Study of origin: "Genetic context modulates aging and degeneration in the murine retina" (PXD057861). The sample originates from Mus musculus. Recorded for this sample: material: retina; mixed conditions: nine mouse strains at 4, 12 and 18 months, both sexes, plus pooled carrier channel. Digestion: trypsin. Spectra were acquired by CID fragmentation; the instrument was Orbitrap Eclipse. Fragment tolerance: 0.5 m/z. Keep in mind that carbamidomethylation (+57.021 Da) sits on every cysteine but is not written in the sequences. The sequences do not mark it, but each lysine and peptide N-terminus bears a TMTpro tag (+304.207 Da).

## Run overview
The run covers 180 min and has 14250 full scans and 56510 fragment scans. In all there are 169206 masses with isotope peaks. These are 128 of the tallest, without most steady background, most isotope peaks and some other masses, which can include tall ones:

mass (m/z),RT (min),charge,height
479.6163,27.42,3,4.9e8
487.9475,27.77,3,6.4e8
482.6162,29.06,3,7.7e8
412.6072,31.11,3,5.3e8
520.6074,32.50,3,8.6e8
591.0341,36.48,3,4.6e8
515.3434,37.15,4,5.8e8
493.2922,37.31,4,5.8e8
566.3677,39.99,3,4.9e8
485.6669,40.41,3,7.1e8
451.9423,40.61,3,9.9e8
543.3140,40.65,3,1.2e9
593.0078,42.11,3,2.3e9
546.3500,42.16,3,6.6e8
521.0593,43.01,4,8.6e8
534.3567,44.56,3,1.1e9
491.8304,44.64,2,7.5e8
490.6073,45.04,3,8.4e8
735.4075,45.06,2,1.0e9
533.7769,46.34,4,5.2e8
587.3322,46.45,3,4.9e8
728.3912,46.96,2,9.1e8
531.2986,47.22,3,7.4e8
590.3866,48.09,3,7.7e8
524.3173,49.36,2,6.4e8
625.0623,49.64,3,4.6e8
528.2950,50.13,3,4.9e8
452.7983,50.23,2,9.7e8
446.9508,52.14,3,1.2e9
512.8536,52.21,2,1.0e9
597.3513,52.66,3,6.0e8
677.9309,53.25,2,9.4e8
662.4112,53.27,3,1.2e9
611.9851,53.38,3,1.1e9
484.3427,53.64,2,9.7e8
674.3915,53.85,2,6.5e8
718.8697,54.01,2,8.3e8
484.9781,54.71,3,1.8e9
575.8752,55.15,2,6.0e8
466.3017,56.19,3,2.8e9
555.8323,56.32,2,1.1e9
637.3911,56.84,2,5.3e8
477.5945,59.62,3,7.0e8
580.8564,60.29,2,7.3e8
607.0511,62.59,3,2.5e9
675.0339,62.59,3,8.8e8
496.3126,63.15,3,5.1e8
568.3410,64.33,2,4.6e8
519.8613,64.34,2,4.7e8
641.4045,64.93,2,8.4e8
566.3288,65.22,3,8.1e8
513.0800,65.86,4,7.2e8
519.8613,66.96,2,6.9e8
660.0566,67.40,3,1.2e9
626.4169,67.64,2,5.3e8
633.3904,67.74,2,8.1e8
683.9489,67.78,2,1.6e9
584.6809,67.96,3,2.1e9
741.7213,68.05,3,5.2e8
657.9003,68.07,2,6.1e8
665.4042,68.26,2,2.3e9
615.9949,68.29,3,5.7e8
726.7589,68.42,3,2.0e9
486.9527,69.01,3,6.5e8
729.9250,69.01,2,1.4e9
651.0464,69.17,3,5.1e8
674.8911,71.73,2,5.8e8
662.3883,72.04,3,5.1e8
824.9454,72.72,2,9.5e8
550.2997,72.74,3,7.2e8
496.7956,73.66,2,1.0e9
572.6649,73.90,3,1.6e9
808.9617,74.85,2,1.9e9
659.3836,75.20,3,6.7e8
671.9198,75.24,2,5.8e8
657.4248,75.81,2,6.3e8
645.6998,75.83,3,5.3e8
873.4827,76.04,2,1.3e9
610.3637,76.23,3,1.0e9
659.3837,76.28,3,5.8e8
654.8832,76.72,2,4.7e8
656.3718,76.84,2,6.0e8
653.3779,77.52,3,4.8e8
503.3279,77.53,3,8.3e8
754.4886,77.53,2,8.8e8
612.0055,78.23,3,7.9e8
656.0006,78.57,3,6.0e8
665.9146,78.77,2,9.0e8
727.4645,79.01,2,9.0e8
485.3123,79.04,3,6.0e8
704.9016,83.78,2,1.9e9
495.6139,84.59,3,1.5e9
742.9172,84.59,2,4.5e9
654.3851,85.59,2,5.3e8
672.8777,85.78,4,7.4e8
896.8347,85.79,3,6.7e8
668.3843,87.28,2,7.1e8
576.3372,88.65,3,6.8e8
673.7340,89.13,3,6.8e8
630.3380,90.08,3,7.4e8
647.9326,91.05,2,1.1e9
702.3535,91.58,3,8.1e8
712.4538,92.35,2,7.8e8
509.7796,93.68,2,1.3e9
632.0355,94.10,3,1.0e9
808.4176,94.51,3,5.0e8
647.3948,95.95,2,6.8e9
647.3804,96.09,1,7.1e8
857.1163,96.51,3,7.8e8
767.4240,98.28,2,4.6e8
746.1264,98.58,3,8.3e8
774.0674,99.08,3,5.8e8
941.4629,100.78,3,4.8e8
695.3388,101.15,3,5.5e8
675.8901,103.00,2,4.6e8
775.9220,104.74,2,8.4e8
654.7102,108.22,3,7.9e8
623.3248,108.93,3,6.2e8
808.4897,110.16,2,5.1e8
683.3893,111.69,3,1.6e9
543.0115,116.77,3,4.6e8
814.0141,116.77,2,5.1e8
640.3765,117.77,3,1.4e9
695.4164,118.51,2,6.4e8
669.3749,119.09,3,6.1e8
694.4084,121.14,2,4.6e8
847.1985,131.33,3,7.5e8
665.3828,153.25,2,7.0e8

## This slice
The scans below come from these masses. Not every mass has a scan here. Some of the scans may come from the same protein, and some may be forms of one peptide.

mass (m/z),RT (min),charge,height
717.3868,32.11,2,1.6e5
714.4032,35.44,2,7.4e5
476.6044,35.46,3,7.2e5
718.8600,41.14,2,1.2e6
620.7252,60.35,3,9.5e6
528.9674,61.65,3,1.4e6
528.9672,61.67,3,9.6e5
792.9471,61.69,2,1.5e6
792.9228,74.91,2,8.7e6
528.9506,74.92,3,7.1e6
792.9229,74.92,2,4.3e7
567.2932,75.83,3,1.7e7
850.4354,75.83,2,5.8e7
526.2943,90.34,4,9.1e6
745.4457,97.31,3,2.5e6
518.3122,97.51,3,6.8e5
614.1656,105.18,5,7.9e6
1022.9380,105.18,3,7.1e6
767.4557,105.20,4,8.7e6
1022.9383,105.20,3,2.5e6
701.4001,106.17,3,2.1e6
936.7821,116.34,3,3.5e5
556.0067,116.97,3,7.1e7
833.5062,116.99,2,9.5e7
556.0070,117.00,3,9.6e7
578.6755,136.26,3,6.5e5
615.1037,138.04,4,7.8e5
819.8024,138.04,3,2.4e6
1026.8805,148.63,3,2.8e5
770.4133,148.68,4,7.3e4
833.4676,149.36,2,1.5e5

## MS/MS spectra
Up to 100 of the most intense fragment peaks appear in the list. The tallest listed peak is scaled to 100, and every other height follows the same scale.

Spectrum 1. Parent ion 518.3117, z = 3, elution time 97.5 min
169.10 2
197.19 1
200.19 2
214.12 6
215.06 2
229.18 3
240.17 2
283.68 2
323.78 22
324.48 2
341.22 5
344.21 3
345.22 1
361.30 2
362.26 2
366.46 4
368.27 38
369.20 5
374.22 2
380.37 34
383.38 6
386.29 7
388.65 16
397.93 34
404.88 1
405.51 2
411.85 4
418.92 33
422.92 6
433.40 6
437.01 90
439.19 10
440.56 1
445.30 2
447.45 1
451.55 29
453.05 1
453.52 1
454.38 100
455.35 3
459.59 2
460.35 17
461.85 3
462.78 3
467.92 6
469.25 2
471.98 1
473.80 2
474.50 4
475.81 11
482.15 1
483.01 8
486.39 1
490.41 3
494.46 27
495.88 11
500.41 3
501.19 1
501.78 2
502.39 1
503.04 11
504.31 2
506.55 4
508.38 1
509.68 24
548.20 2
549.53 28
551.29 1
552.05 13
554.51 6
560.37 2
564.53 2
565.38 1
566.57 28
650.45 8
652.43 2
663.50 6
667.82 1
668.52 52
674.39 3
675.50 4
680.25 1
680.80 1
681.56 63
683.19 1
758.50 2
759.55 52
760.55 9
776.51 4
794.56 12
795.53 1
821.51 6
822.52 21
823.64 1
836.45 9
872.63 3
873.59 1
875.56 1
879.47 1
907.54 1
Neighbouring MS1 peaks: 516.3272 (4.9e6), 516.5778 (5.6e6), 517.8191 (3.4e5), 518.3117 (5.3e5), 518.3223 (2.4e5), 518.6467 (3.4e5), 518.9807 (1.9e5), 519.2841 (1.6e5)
Call: PFPIIDDK
Confidence: 99%
Protein: Peroxiredoxin-6 (Prdx6, O08709)
Identified fragments:
  380.37 b4^2+
  397.93 y4^2+
  437.01 b5^2+
  451.55 y1
  454.38 y5^2+
  503.04 y6^2+
  549.53 b2
  552.05 b7^2+
  566.57 y2
  663.50 y3-H2O
  681.56 y3
  759.55 b4
  760.55 b4 isotope
  794.56 y4
  795.53 y4 isotope
  872.63 b5
  873.59 b5 isotope

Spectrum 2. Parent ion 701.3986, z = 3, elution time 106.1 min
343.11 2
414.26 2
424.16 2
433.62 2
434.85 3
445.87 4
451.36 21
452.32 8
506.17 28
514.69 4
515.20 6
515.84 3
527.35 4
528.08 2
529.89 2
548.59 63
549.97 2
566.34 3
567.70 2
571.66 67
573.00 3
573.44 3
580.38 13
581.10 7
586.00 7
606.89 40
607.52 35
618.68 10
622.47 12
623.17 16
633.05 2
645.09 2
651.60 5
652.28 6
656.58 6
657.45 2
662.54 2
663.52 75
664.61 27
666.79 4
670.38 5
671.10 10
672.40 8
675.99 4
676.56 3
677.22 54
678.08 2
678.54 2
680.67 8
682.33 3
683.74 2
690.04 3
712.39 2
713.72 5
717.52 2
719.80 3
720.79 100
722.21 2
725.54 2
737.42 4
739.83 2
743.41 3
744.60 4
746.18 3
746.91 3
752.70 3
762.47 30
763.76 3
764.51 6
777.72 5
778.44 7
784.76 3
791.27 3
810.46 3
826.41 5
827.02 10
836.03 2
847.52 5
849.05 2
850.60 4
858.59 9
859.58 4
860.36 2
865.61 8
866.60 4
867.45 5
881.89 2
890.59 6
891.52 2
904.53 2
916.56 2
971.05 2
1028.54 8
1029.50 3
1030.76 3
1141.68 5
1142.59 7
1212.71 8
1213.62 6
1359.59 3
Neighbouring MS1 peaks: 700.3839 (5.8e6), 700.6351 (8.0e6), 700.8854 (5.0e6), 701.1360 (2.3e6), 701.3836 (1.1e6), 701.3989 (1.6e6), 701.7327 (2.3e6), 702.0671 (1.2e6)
Call: SCVITYLAQVDPK
Confidence: 99%
Protein: START domain-containing protein 10 (Stard10, Q9JMD3)
Identified fragments:
  451.36 y1
  452.32 y1 isotope
  506.17 b6-H2O^2+ or b6-NH3^2+
  548.59 y2
  571.66 b7^2+
  606.89 b8^2+
  663.52 y3
  664.61 y3 isotope
  671.10 b9^2+
  720.79 b10^2+
  762.47 y4
  764.51 b4
  865.61 b5
  866.60 b5 isotope
  890.59 y5
  891.52 y5 isotope
  1028.54 b6
  1029.50 b6 isotope
  1141.68 b7
  1212.71 b8
  1213.62 b8 isotope

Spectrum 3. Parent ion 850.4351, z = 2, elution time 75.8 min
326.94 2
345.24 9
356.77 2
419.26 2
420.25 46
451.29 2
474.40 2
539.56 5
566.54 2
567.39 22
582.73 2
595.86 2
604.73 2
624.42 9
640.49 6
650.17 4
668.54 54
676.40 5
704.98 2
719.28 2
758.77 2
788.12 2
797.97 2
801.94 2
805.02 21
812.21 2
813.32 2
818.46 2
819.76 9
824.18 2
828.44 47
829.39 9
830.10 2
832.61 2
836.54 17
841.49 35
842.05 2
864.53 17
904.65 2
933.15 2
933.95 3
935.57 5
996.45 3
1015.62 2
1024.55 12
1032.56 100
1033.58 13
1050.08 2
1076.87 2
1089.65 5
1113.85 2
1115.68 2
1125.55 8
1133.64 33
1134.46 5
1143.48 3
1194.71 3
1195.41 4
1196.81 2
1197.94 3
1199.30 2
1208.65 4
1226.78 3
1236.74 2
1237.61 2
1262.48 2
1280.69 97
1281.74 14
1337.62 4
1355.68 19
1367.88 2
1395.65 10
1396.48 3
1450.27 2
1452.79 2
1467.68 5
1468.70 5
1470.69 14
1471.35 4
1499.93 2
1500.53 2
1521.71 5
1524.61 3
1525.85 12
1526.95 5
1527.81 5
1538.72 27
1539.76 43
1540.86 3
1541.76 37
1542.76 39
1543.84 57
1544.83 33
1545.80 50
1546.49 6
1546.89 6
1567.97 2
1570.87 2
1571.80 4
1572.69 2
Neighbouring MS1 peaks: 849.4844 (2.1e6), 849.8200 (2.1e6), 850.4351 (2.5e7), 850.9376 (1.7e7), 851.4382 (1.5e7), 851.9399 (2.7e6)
Call: DFTPVCTTELGR
Confidence: 99%
Protein: Peroxiredoxin-6 (Prdx6, O08709)
Identified fragments:
  345.24 y3
  420.25 b1
  474.40 y4
  567.39 b2
  640.49 a3
  668.54 b3
  676.40 y6
  818.46 y7-H2O
  836.54 y7 or a5
  841.49 precursor-H2O^2+
  864.53 b5
  935.57 y8
  1015.62 y9-NH3
  1024.55 b6
  1032.56 y9
  1033.58 y9 isotope
  1125.55 b7
  1133.64 y10
  1134.46 y10 isotope
  1208.65 b8-H2O
  1226.78 b8
  1280.69 y11
  1281.74 y11 isotope
  1337.62 b9-H2O
  1355.68 b9
  1468.70 b10
  1525.85 b11
  1526.95 b11 isotope

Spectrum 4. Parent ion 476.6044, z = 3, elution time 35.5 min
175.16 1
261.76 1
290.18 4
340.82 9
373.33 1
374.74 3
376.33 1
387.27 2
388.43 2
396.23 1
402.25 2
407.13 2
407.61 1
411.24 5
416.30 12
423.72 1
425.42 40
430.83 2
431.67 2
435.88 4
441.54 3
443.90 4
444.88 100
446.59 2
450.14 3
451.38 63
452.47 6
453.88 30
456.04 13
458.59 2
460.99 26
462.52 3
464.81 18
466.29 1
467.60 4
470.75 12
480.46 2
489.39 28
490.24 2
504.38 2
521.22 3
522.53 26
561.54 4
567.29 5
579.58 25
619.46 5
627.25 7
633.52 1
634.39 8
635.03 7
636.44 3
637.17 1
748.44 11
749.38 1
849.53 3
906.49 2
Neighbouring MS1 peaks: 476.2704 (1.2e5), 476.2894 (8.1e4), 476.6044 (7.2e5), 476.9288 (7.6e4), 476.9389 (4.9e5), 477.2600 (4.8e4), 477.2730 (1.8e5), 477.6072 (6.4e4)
Call: AAGDETGAK
Confidence: 99%
Protein: Small ribosomal subunit protein eS1 (Rps3a, P97351)
Identified fragments:
  340.82 y4^2+
  374.74 b5^2+
  416.30 b6-H2O^2+
  425.42 b6^2+
  444.88 b7-H2O^2+
  451.38 y1
  452.47 y1 isotope
  453.88 b7^2+ or y6-H2O^2+
  470.75 precursor-H2O^3+
  480.46 b8-H2O^2+
  489.39 b8^2+
  504.38 b3
  522.53 y2
  561.54 y3-H2O
  579.58 y3
  619.46 b4
  748.44 b5
  749.38 b5 isotope
  849.53 b6

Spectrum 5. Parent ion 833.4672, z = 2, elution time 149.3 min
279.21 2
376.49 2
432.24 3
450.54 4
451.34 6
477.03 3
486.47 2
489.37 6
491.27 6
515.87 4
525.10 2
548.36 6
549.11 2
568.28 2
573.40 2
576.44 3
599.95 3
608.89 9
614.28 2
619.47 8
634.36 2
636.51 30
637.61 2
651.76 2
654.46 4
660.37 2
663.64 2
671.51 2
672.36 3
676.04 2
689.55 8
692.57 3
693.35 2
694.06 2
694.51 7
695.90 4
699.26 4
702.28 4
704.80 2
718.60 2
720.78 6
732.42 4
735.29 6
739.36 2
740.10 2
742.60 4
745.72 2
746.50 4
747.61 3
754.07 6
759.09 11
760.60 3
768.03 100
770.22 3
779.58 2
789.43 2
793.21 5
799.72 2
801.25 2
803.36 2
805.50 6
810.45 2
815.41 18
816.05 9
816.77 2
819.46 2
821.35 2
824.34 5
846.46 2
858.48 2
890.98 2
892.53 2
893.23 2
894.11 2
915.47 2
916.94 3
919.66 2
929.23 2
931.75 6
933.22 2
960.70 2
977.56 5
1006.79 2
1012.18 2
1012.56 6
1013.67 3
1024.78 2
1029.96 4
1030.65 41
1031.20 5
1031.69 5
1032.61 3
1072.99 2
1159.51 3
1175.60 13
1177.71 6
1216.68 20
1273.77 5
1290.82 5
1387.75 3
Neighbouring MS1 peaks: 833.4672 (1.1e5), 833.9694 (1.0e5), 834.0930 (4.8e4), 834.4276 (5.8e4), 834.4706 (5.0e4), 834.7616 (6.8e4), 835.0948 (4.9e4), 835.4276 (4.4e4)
Call: ALSLGGQVWGNFL
Confidence: 99%
Protein: Synaptic vesicle glycoprotein 2A (Sv2a, Q9JIS5)
Identified fragments:
  279.21 y2
  489.37 b2
  548.36 a3
  576.44 b3
  619.47 y5-NH3
  636.51 y5
  637.61 y5 isotope
  671.51 b4-H2O
  689.55 b4
  746.50 b5
  846.46 y7-NH3
  931.75 b7
  977.56 y9
  1030.65 b8
  1177.71 y11
  1216.68 b9
  1290.82 y12
  1387.75 b11

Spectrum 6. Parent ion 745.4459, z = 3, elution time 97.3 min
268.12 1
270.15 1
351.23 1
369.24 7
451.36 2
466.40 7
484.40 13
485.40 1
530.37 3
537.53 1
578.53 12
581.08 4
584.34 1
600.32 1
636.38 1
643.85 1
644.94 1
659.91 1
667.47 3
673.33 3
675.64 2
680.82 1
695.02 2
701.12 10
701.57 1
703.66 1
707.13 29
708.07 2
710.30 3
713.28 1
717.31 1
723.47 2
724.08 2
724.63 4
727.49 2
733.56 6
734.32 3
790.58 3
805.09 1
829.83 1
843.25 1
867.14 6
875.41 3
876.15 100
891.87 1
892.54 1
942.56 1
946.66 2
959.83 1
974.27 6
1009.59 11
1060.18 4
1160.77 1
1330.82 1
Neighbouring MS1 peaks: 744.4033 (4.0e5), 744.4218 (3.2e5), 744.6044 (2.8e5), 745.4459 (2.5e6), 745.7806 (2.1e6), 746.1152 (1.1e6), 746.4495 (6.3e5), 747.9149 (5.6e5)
Call: VVDSLQLTGTKPVATP
Confidence: 85%
Protein: Peroxiredoxin-6 (Prdx6, O08709)
Identified fragments:
  369.24 y4-H2O
  466.40 y5-H2O
  484.40 y5
  485.40 y5 isotope
  530.37 b7^2+
  581.08 b8^2+
  790.58 a5
  876.15 b11^2+
  974.27 b13^2+
  1009.59 b14^2+
  1060.18 b15^2+

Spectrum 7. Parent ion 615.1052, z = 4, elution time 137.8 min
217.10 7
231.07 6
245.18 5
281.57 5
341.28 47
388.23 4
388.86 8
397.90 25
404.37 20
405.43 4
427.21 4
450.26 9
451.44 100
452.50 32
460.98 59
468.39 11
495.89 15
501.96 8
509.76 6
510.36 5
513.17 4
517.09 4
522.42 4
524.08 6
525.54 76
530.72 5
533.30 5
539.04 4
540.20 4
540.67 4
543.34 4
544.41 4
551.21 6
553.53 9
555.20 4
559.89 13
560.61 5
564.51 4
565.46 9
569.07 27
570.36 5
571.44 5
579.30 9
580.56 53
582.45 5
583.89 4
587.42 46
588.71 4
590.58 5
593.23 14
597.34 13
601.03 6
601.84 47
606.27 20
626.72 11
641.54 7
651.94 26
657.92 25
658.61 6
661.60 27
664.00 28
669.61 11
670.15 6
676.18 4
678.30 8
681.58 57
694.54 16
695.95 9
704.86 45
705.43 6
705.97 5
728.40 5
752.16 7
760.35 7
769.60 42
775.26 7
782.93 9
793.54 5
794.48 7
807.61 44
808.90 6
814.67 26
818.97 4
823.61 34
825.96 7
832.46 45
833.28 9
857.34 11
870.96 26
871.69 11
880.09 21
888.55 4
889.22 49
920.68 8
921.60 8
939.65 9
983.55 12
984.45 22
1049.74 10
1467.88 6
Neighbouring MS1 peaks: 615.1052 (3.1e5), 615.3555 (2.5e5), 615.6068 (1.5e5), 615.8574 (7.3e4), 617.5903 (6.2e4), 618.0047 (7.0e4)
Call: LLYLLESTDDPVITEK
Confidence: 99%
Protein: Armadillo repeat-containing protein 10 (Armc10, Q9D0L7)
Identified fragments:
  341.28 y3^2+
  397.90 y4^2+
  404.37 b4^2+
  451.44 y1
  452.50 y1 isotope
  460.98 b5^2+
  495.89 y6^2+
  525.54 b6^2+
  553.53 y7^2+
  569.07 b7^2+
  580.56 y2
  661.60 y9^2+
  681.58 y3
  694.54 b3
  695.95 y10-H2O^2+
  704.86 y10^2+
  769.60 y11^2+
  782.93 b11^2+
  794.48 y4
  807.61 b4
  823.61 b12-H2O^2+
  825.96 y12^2+
  832.46 b12^2+
  880.09 b13-H2O^2+
  889.22 b13^2+
  920.68 b5
  939.65 b14^2+
  1049.74 b6
  1467.88 b10

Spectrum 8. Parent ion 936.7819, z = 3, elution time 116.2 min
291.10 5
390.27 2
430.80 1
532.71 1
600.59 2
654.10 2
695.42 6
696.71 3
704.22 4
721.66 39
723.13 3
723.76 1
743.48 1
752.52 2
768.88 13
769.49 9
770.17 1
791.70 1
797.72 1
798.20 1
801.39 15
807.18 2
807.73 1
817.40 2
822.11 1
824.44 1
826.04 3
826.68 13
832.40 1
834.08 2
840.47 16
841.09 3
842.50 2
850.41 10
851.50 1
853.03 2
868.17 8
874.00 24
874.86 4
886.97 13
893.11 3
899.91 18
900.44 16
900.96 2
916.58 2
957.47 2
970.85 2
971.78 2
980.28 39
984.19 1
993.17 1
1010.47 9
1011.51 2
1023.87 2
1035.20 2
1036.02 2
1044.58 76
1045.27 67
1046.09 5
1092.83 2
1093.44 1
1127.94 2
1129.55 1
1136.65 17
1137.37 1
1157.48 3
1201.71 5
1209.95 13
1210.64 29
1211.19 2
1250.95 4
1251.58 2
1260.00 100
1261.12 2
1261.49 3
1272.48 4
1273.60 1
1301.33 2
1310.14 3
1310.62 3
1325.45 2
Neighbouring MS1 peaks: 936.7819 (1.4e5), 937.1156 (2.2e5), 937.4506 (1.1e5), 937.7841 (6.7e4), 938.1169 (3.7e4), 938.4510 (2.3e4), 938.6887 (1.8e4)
Call: TSDSFDKFDFCEPSFVTGN
Confidence: 99%
Protein: Protein-L-isoaspartate O-methyltransferase domain-containing protein 2 (Pcmtd2, Q8BHD8)
Identified fragments:
  291.10 y3
  390.27 y4
  695.42 b4
  768.88 b8^2+
  826.68 b9^2+
  850.41 y8
  851.50 y8 isotope
  899.91 b10^2+
  980.28 b11^2+
  1010.47 y9
  1011.51 y9 isotope
  1044.58 b12^2+
  1136.65 b14^2+
  1157.48 y10
  1209.95 b15^2+
  1260.00 b16^2+
  1272.48 y11
  1273.60 y11 isotope
  1310.14 b17^2+

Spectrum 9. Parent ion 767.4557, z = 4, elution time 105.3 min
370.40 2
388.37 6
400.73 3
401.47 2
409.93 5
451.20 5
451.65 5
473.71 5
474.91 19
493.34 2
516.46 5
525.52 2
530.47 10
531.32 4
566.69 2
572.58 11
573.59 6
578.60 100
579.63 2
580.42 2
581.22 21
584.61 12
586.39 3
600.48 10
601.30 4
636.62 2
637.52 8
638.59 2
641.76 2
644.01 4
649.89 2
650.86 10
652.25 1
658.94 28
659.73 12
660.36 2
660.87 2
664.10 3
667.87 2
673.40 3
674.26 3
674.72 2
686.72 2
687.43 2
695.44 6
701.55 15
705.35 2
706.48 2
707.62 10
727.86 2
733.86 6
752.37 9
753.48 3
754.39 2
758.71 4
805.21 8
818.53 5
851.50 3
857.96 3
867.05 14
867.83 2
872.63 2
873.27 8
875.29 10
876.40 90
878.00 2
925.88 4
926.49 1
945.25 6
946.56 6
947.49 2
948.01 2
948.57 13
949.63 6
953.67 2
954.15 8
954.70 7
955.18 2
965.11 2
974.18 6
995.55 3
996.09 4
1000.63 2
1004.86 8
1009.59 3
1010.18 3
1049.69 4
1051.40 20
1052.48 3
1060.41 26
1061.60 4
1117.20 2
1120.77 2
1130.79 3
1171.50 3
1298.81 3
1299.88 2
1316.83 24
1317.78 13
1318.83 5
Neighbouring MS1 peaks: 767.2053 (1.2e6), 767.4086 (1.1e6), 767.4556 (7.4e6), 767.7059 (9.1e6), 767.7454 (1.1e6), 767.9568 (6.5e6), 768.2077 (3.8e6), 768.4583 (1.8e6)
Against scan 6, the neutral mass is about 832.48 Da heavier. The peaks in common include scan 6's b7^2+, b11^2+, b13^2+ and b15^2+. Moved by the same mass: scan 6's y5 to 1316.83 (y9 here).
Call: VVDSLQLTGTKPVATPVDWK
Confidence: 99%
Protein: Peroxiredoxin-6 (Prdx6, O08709)
Identified fragments:
  451.20 y1
  474.91 y5^2+
  530.47 b7^2+
  600.48 b3-H2O
  601.30 b3-H2O isotope
  637.52 y2
  638.59 y2 isotope
  650.86 b10-H2O^2+
  658.94 y9^2+
  687.43 b4-H2O
  705.35 b4
  752.37 y3
  753.48 y3 isotope
  818.53 b5
  851.50 y4
  875.29 y10^2+
  876.40 b11^2+
  946.56 b6
  947.49 b6 isotope
  948.57 y5
  949.63 y5 isotope
  954.15 y12^2+
  974.18 b13^2+
  1004.86 y13^2+
  1049.69 y6
  1051.40 b15-H2O^2+
  1060.41 b15^2+
  1120.77 y7
  1298.81 y9-H2O
  1299.88 y9-H2O isotope
  1316.83 y9
  1317.78 y9 isotope

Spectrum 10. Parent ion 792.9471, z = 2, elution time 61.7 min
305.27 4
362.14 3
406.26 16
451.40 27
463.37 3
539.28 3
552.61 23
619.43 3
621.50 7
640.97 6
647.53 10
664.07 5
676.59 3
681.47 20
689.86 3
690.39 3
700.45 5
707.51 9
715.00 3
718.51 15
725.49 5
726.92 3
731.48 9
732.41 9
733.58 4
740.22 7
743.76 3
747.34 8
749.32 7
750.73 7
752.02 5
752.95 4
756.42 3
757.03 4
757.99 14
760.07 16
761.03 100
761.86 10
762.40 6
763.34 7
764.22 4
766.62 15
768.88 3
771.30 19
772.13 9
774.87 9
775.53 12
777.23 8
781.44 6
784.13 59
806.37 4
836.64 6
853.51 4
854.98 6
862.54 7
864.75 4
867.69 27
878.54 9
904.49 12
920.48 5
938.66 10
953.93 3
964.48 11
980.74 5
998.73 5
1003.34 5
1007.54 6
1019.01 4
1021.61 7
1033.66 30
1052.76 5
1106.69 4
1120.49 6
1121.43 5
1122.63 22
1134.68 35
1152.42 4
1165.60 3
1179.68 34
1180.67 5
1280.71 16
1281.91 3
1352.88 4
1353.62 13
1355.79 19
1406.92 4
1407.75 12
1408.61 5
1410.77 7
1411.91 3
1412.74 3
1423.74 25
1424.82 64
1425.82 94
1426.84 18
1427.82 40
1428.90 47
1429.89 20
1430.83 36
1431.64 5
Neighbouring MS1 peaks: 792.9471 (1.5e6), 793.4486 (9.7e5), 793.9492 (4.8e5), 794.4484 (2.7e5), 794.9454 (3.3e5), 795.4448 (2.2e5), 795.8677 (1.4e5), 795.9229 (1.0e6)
Call: TGPSAWETK
Confidence: 99%
Protein: Protein-L-isoaspartate O-methyltransferase domain-containing protein 2 (Pcmtd2, Q8BHD8)
Identified fragments:
  406.26 b1
  451.40 y1
  463.37 b2
  619.43 a4
  647.53 b4
  681.47 y3
  700.45 b5-H2O
  718.51 b5
  784.13 precursor-H2O^2+
  867.69 y4
  904.49 b6
  938.66 y5
  1007.54 y6-H2O
  1033.66 b7
  1106.69 a8
  1122.63 y7
  1134.68 b8
  1179.68 y8
  1180.67 y8 isotope

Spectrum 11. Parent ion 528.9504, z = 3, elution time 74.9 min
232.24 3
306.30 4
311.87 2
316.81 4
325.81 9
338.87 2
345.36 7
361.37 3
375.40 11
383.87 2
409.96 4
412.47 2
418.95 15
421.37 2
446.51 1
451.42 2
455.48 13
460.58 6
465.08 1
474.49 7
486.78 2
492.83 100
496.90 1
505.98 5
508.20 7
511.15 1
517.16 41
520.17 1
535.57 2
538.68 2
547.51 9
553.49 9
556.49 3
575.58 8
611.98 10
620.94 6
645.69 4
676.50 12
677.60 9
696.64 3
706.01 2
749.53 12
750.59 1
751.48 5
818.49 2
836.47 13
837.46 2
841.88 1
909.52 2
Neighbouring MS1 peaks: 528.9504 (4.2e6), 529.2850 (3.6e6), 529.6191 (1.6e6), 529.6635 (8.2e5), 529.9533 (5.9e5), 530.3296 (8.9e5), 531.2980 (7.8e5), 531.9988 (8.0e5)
Compared with scan 3, the neutral mass is about 115.03 Da lighter. Shared peaks include that scan's y3, y4 and y6. Shifted by that mass: scan 3's b3 to 553.49 (b2 here), b5 to 749.53 (b4 here).
Call: FTPVCTTELGR
Confidence: 99%
Protein: Peroxiredoxin-6 (Prdx6, O08709)
Identified fragments:
  232.24 y2
  325.81 b3^2+
  338.87 y6^2+
  345.36 y3
  375.40 b4^2+
  409.96 y7-H2O^2+
  418.95 y7^2+
  455.48 b5^2+
  474.49 y4
  505.98 b6^2+
  517.16 y9^2+
  547.51 b7-H2O^2+
  553.49 b2
  556.49 b7^2+
  575.58 y5
  611.98 b8-H2O^2+
  620.94 b8^2+
  676.50 y6
  749.53 b4
  750.59 b4 isotope
  818.49 y7-H2O
  836.47 y7
  837.46 y7 isotope

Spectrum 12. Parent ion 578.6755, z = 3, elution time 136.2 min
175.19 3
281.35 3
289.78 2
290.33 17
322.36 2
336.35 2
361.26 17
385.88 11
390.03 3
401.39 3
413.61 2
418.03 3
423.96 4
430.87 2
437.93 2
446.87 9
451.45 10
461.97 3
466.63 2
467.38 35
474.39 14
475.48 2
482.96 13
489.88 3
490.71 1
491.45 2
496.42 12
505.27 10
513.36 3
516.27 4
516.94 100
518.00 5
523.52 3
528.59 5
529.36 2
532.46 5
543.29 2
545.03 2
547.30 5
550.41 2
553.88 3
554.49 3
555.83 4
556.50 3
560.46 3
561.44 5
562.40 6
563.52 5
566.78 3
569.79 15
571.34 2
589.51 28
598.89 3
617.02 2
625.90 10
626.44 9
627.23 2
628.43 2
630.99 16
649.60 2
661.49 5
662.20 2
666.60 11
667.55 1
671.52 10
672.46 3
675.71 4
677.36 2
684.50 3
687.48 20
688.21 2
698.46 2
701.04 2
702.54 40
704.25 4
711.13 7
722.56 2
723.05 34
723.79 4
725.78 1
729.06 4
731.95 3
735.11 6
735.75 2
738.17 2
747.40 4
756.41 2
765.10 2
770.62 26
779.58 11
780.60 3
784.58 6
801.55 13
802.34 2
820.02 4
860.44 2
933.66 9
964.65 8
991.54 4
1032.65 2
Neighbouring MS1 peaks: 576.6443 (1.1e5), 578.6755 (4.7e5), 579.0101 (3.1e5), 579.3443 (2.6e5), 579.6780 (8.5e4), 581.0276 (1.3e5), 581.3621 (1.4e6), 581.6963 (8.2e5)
Call: LGPVVYVLDLADR
Confidence: 99%
Protein: E3 ubiquitin-protein ligase MARCHF5 (Marchf5, Q3KNM2)
Identified fragments:
  175.19 y1
  290.33 y2
  361.26 y3
  385.88 b5^2+
  401.39 y7^2+
  467.38 b6^2+
  474.39 y4
  482.96 y8^2+
  516.94 b7^2+
  532.46 y9^2+
  554.49 b3-H2O
  589.51 y5
  671.52 b4
  672.46 b4 isotope
  687.48 b10^2+
  702.54 y6
  723.05 b11^2+
  770.62 b5
  801.55 y7
  933.66 b6
  964.65 y8

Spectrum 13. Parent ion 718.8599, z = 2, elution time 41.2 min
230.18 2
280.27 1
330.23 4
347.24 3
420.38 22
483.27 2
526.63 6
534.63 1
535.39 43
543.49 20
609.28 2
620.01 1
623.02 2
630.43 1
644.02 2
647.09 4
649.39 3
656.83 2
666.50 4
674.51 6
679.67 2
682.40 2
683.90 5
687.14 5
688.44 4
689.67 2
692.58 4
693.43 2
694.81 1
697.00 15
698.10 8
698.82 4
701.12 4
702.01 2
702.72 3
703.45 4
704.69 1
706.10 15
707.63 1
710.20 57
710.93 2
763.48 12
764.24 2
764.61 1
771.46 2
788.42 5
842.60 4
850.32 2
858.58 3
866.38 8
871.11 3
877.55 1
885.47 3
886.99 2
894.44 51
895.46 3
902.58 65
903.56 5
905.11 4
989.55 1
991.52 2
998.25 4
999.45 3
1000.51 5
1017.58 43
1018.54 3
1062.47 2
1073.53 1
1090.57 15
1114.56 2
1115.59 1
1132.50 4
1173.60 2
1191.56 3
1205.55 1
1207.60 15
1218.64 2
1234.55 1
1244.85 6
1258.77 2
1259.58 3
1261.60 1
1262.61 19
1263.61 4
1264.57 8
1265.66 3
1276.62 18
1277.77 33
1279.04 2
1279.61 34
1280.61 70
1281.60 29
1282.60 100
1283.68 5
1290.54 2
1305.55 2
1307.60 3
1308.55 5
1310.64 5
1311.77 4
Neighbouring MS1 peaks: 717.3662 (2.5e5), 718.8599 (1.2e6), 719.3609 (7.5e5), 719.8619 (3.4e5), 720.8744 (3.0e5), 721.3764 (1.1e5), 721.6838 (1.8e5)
Call: DDNNMPVTAR
Confidence: 99%
Protein: Peroxiredoxin-6 (Prdx6, O08709)
Identified fragments:
  330.23 y3-NH3
  347.24 y3
  420.38 b1
  535.39 b2
  543.49 y5
  649.39 b3
  674.51 y6
  710.20 precursor-H2O^2+
  763.48 b4
  771.46 y7-NH3
  885.47 y8-NH3
  894.44 b5
  895.46 b5 isotope
  902.58 y8
  903.56 y8 isotope
  991.52 b6
  1000.51 y9-NH3
  1017.58 y9
  1018.54 y9 isotope
  1090.57 b7
  1191.56 b8
  1244.85 b9-H2O
  1262.61 b9
  1263.61 b9 isotope

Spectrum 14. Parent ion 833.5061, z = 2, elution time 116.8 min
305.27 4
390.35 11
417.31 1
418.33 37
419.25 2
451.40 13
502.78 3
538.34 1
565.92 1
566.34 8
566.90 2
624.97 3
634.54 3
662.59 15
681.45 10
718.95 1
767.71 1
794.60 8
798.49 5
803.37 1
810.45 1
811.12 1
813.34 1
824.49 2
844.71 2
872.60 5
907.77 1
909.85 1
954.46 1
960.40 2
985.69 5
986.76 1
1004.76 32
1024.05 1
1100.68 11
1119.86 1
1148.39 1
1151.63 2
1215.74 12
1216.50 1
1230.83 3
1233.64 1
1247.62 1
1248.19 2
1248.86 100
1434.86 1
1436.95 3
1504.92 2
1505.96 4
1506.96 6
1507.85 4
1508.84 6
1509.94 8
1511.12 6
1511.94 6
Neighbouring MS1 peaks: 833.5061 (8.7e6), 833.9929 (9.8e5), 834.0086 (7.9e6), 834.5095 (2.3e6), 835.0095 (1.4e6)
Compared with scan 1, the neutral mass is about 113.08 Da heavier. The peaks in common include scan 1's y1, y2, y3, y4 and y6^2+. Moved by the same mass: that scan's b2 to 662.59 (b3 here), b4 to 872.60 (b5 here), b5 to 985.69 (b6 here).
Call: LPFPIIDDK
Confidence: 99%
Protein: Peroxiredoxin-6 (Prdx6, O08709)
Identified fragments:
  390.35 a1
  418.33 b1
  419.25 b1 isotope
  451.40 y1
  502.78 y6^2+
  566.34 y2
  624.97 y8^2+
  634.54 a3
  662.59 b3
  681.45 y3
  794.60 y4
  824.49 precursor-H2O^2+
  872.60 b5
  985.69 b6
  1004.76 y6
  1100.68 b7
  1215.74 b8
  1230.83 y8-H2O
  1248.86 y8

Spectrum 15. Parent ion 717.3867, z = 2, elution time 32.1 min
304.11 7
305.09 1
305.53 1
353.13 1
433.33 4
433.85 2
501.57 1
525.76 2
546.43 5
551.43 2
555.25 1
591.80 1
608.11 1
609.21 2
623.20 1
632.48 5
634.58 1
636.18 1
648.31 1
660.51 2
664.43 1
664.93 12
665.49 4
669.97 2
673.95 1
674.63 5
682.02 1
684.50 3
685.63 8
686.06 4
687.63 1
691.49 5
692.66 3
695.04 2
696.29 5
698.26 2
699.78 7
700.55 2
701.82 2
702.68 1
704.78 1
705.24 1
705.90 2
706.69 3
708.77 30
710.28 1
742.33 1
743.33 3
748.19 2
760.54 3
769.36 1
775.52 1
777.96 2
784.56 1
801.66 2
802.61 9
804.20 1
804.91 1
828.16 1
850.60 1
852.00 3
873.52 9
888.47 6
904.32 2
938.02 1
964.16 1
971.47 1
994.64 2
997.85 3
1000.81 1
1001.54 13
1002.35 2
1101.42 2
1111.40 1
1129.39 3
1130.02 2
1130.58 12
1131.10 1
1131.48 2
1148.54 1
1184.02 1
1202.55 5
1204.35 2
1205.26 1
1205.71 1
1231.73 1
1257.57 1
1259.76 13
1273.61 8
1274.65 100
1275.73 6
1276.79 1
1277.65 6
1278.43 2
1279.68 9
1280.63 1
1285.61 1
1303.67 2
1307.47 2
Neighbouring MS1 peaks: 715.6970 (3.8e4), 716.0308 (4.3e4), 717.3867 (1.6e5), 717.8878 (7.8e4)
Call: QLQQAQEER
Confidence: 99%
Protein: GRIP1-associated protein 1 (Gripap1, Q8VD04)
Identified fragments:
  304.11 y2
  546.43 b2
  632.48 y5
  674.63 b3
  708.77 precursor-H2O^2+
  743.33 y6-NH3
  760.54 y6
  802.61 b4
  873.52 b5
  888.47 y7
  1001.54 y8 or b6
  1130.58 b7
  1259.76 b8

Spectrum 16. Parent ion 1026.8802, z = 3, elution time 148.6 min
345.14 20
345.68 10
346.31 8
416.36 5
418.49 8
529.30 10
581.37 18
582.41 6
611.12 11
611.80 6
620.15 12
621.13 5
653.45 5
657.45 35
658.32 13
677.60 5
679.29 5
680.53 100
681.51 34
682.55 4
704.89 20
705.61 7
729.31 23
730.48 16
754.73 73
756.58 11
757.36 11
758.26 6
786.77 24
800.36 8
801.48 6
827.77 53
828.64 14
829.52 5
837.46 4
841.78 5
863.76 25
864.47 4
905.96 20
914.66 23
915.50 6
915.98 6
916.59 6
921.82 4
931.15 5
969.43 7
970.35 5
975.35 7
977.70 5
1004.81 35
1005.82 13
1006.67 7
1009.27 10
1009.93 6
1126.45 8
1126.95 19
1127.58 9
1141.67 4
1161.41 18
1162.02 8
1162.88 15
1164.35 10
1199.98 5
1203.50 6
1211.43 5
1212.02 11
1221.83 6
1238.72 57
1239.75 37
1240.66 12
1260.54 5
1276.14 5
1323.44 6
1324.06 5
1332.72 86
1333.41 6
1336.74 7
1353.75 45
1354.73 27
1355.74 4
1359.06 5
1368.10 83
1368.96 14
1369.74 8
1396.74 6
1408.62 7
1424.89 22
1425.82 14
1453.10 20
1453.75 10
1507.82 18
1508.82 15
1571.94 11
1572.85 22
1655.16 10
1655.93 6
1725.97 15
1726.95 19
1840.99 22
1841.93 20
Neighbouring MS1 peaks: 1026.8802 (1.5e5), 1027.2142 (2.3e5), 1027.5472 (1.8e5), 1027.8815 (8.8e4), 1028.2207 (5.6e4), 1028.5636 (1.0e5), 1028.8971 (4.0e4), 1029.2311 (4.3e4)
Call: IYVPQVCEDVFADPLNSAVQLAGLR
Confidence: 99%
Protein: Armadillo repeat-containing protein 10 (Armc10, Q9D0L7)
Identified fragments:
  345.14 y3
  416.36 y4
  418.49 b1
  529.30 y5
  581.37 b2
  582.41 b2 isotope
  611.12 y12-H2O^2+
  620.15 y12^2+
  657.45 y6
  658.32 y6 isotope
  677.60 y13^2+
  680.53 b3
  681.51 b3 isotope
  754.73 b10^2+
  756.58 y7
  786.77 y15^2+
  827.77 y8
  828.64 y8 isotope
  863.76 b12^2+
  914.66 y9
  915.50 y9 isotope
  1004.81 b6
  1005.82 b6 isotope
  1126.95 b17^2+
  1141.67 y11
  1162.02 b18^2+
  1212.02 b19^2+
  1221.83 y12-NH3
  1238.72 y12
  1239.75 y12 isotope
  1353.75 y13
  1354.73 y13 isotope
  1368.10 b22^2+
  1408.62 b9
  1424.89 y14
  1425.82 y14 isotope
  1453.10 b24^2+
  1507.82 b10
  1508.82 b10 isotope
  1571.94 y15
  1655.16 b11
  1725.97 b12
  1726.95 b12 isotope
  1840.99 b13
  1841.93 b13 isotope

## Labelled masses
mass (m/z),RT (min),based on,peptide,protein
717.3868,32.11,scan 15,QLQQAQEER,Gripap1
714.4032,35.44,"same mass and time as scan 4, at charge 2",AAGDETGAK,Rps3a
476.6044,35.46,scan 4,AAGDETGAK,Rps3a
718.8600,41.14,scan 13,DDNNMPVTAR,Prdx6
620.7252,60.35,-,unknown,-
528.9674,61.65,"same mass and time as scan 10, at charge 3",TGPSAWETK,Pcmtd2
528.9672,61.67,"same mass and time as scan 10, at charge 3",TGPSAWETK,Pcmtd2
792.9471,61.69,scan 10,TGPSAWETK,Pcmtd2
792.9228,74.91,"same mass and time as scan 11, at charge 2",FTPVCTTELGR,Prdx6
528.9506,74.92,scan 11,FTPVCTTELGR,Prdx6
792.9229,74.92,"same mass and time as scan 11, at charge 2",FTPVCTTELGR,Prdx6
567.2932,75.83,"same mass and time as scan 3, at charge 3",DFTPVCTTELGR,Prdx6
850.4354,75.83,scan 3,DFTPVCTTELGR,Prdx6
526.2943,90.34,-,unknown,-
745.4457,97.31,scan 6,VVDSLQLTGTKPVATP,Prdx6
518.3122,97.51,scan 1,PFPIIDDK,Prdx6
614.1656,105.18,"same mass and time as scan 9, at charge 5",VVDSLQLTGTKPVATPVDWK,Prdx6
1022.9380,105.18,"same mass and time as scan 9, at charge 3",VVDSLQLTGTKPVATPVDWK,Prdx6
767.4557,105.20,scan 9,VVDSLQLTGTKPVATPVDWK,Prdx6
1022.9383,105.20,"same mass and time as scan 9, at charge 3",VVDSLQLTGTKPVATPVDWK,Prdx6
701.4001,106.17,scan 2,SCVITYLAQVDPK,Stard10
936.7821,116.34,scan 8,TSDSFDKFDFCEPSFVTGN,Pcmtd2
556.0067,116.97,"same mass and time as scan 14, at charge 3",LPFPIIDDK,Prdx6
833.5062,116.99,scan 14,LPFPIIDDK,Prdx6
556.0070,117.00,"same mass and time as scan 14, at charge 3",LPFPIIDDK,Prdx6
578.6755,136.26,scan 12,LGPVVYVLDLADR,Marchf5
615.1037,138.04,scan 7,LLYLLESTDDPVITEK,Armc10
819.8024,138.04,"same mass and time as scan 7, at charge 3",LLYLLESTDDPVITEK,Armc10
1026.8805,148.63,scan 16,IYVPQVCEDVFADPLNSAVQLAGLR,Armc10
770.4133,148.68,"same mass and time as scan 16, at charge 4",IYVPQVCEDVFADPLNSAVQLAGLR,Armc10
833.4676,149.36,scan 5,ALSLGGQVWGNFL,Sv2a

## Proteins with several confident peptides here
- Scans 1, 3, 6, 9, 11, 13 and 14: 7 peptides of Peroxiredoxin-6 (Prdx6, O08709). These scans cover residues 42-53, 98-106, 123-132 and 163-182 of its 224 residues.
- Scans 7 and 16: 2 peptides of Armadillo repeat-containing protein 10 (Armc10, Q9D0L7). These scans cover residues 64-79 and 140-164 of its 306 residues.
- Scans 8 and 10: 2 peptides of Protein-L-isoaspartate O-methyltransferase domain-containing protein 2 (Pcmtd2, Q8BHD8). These scans cover residues 131-149 and 201-209 of its 359 residues.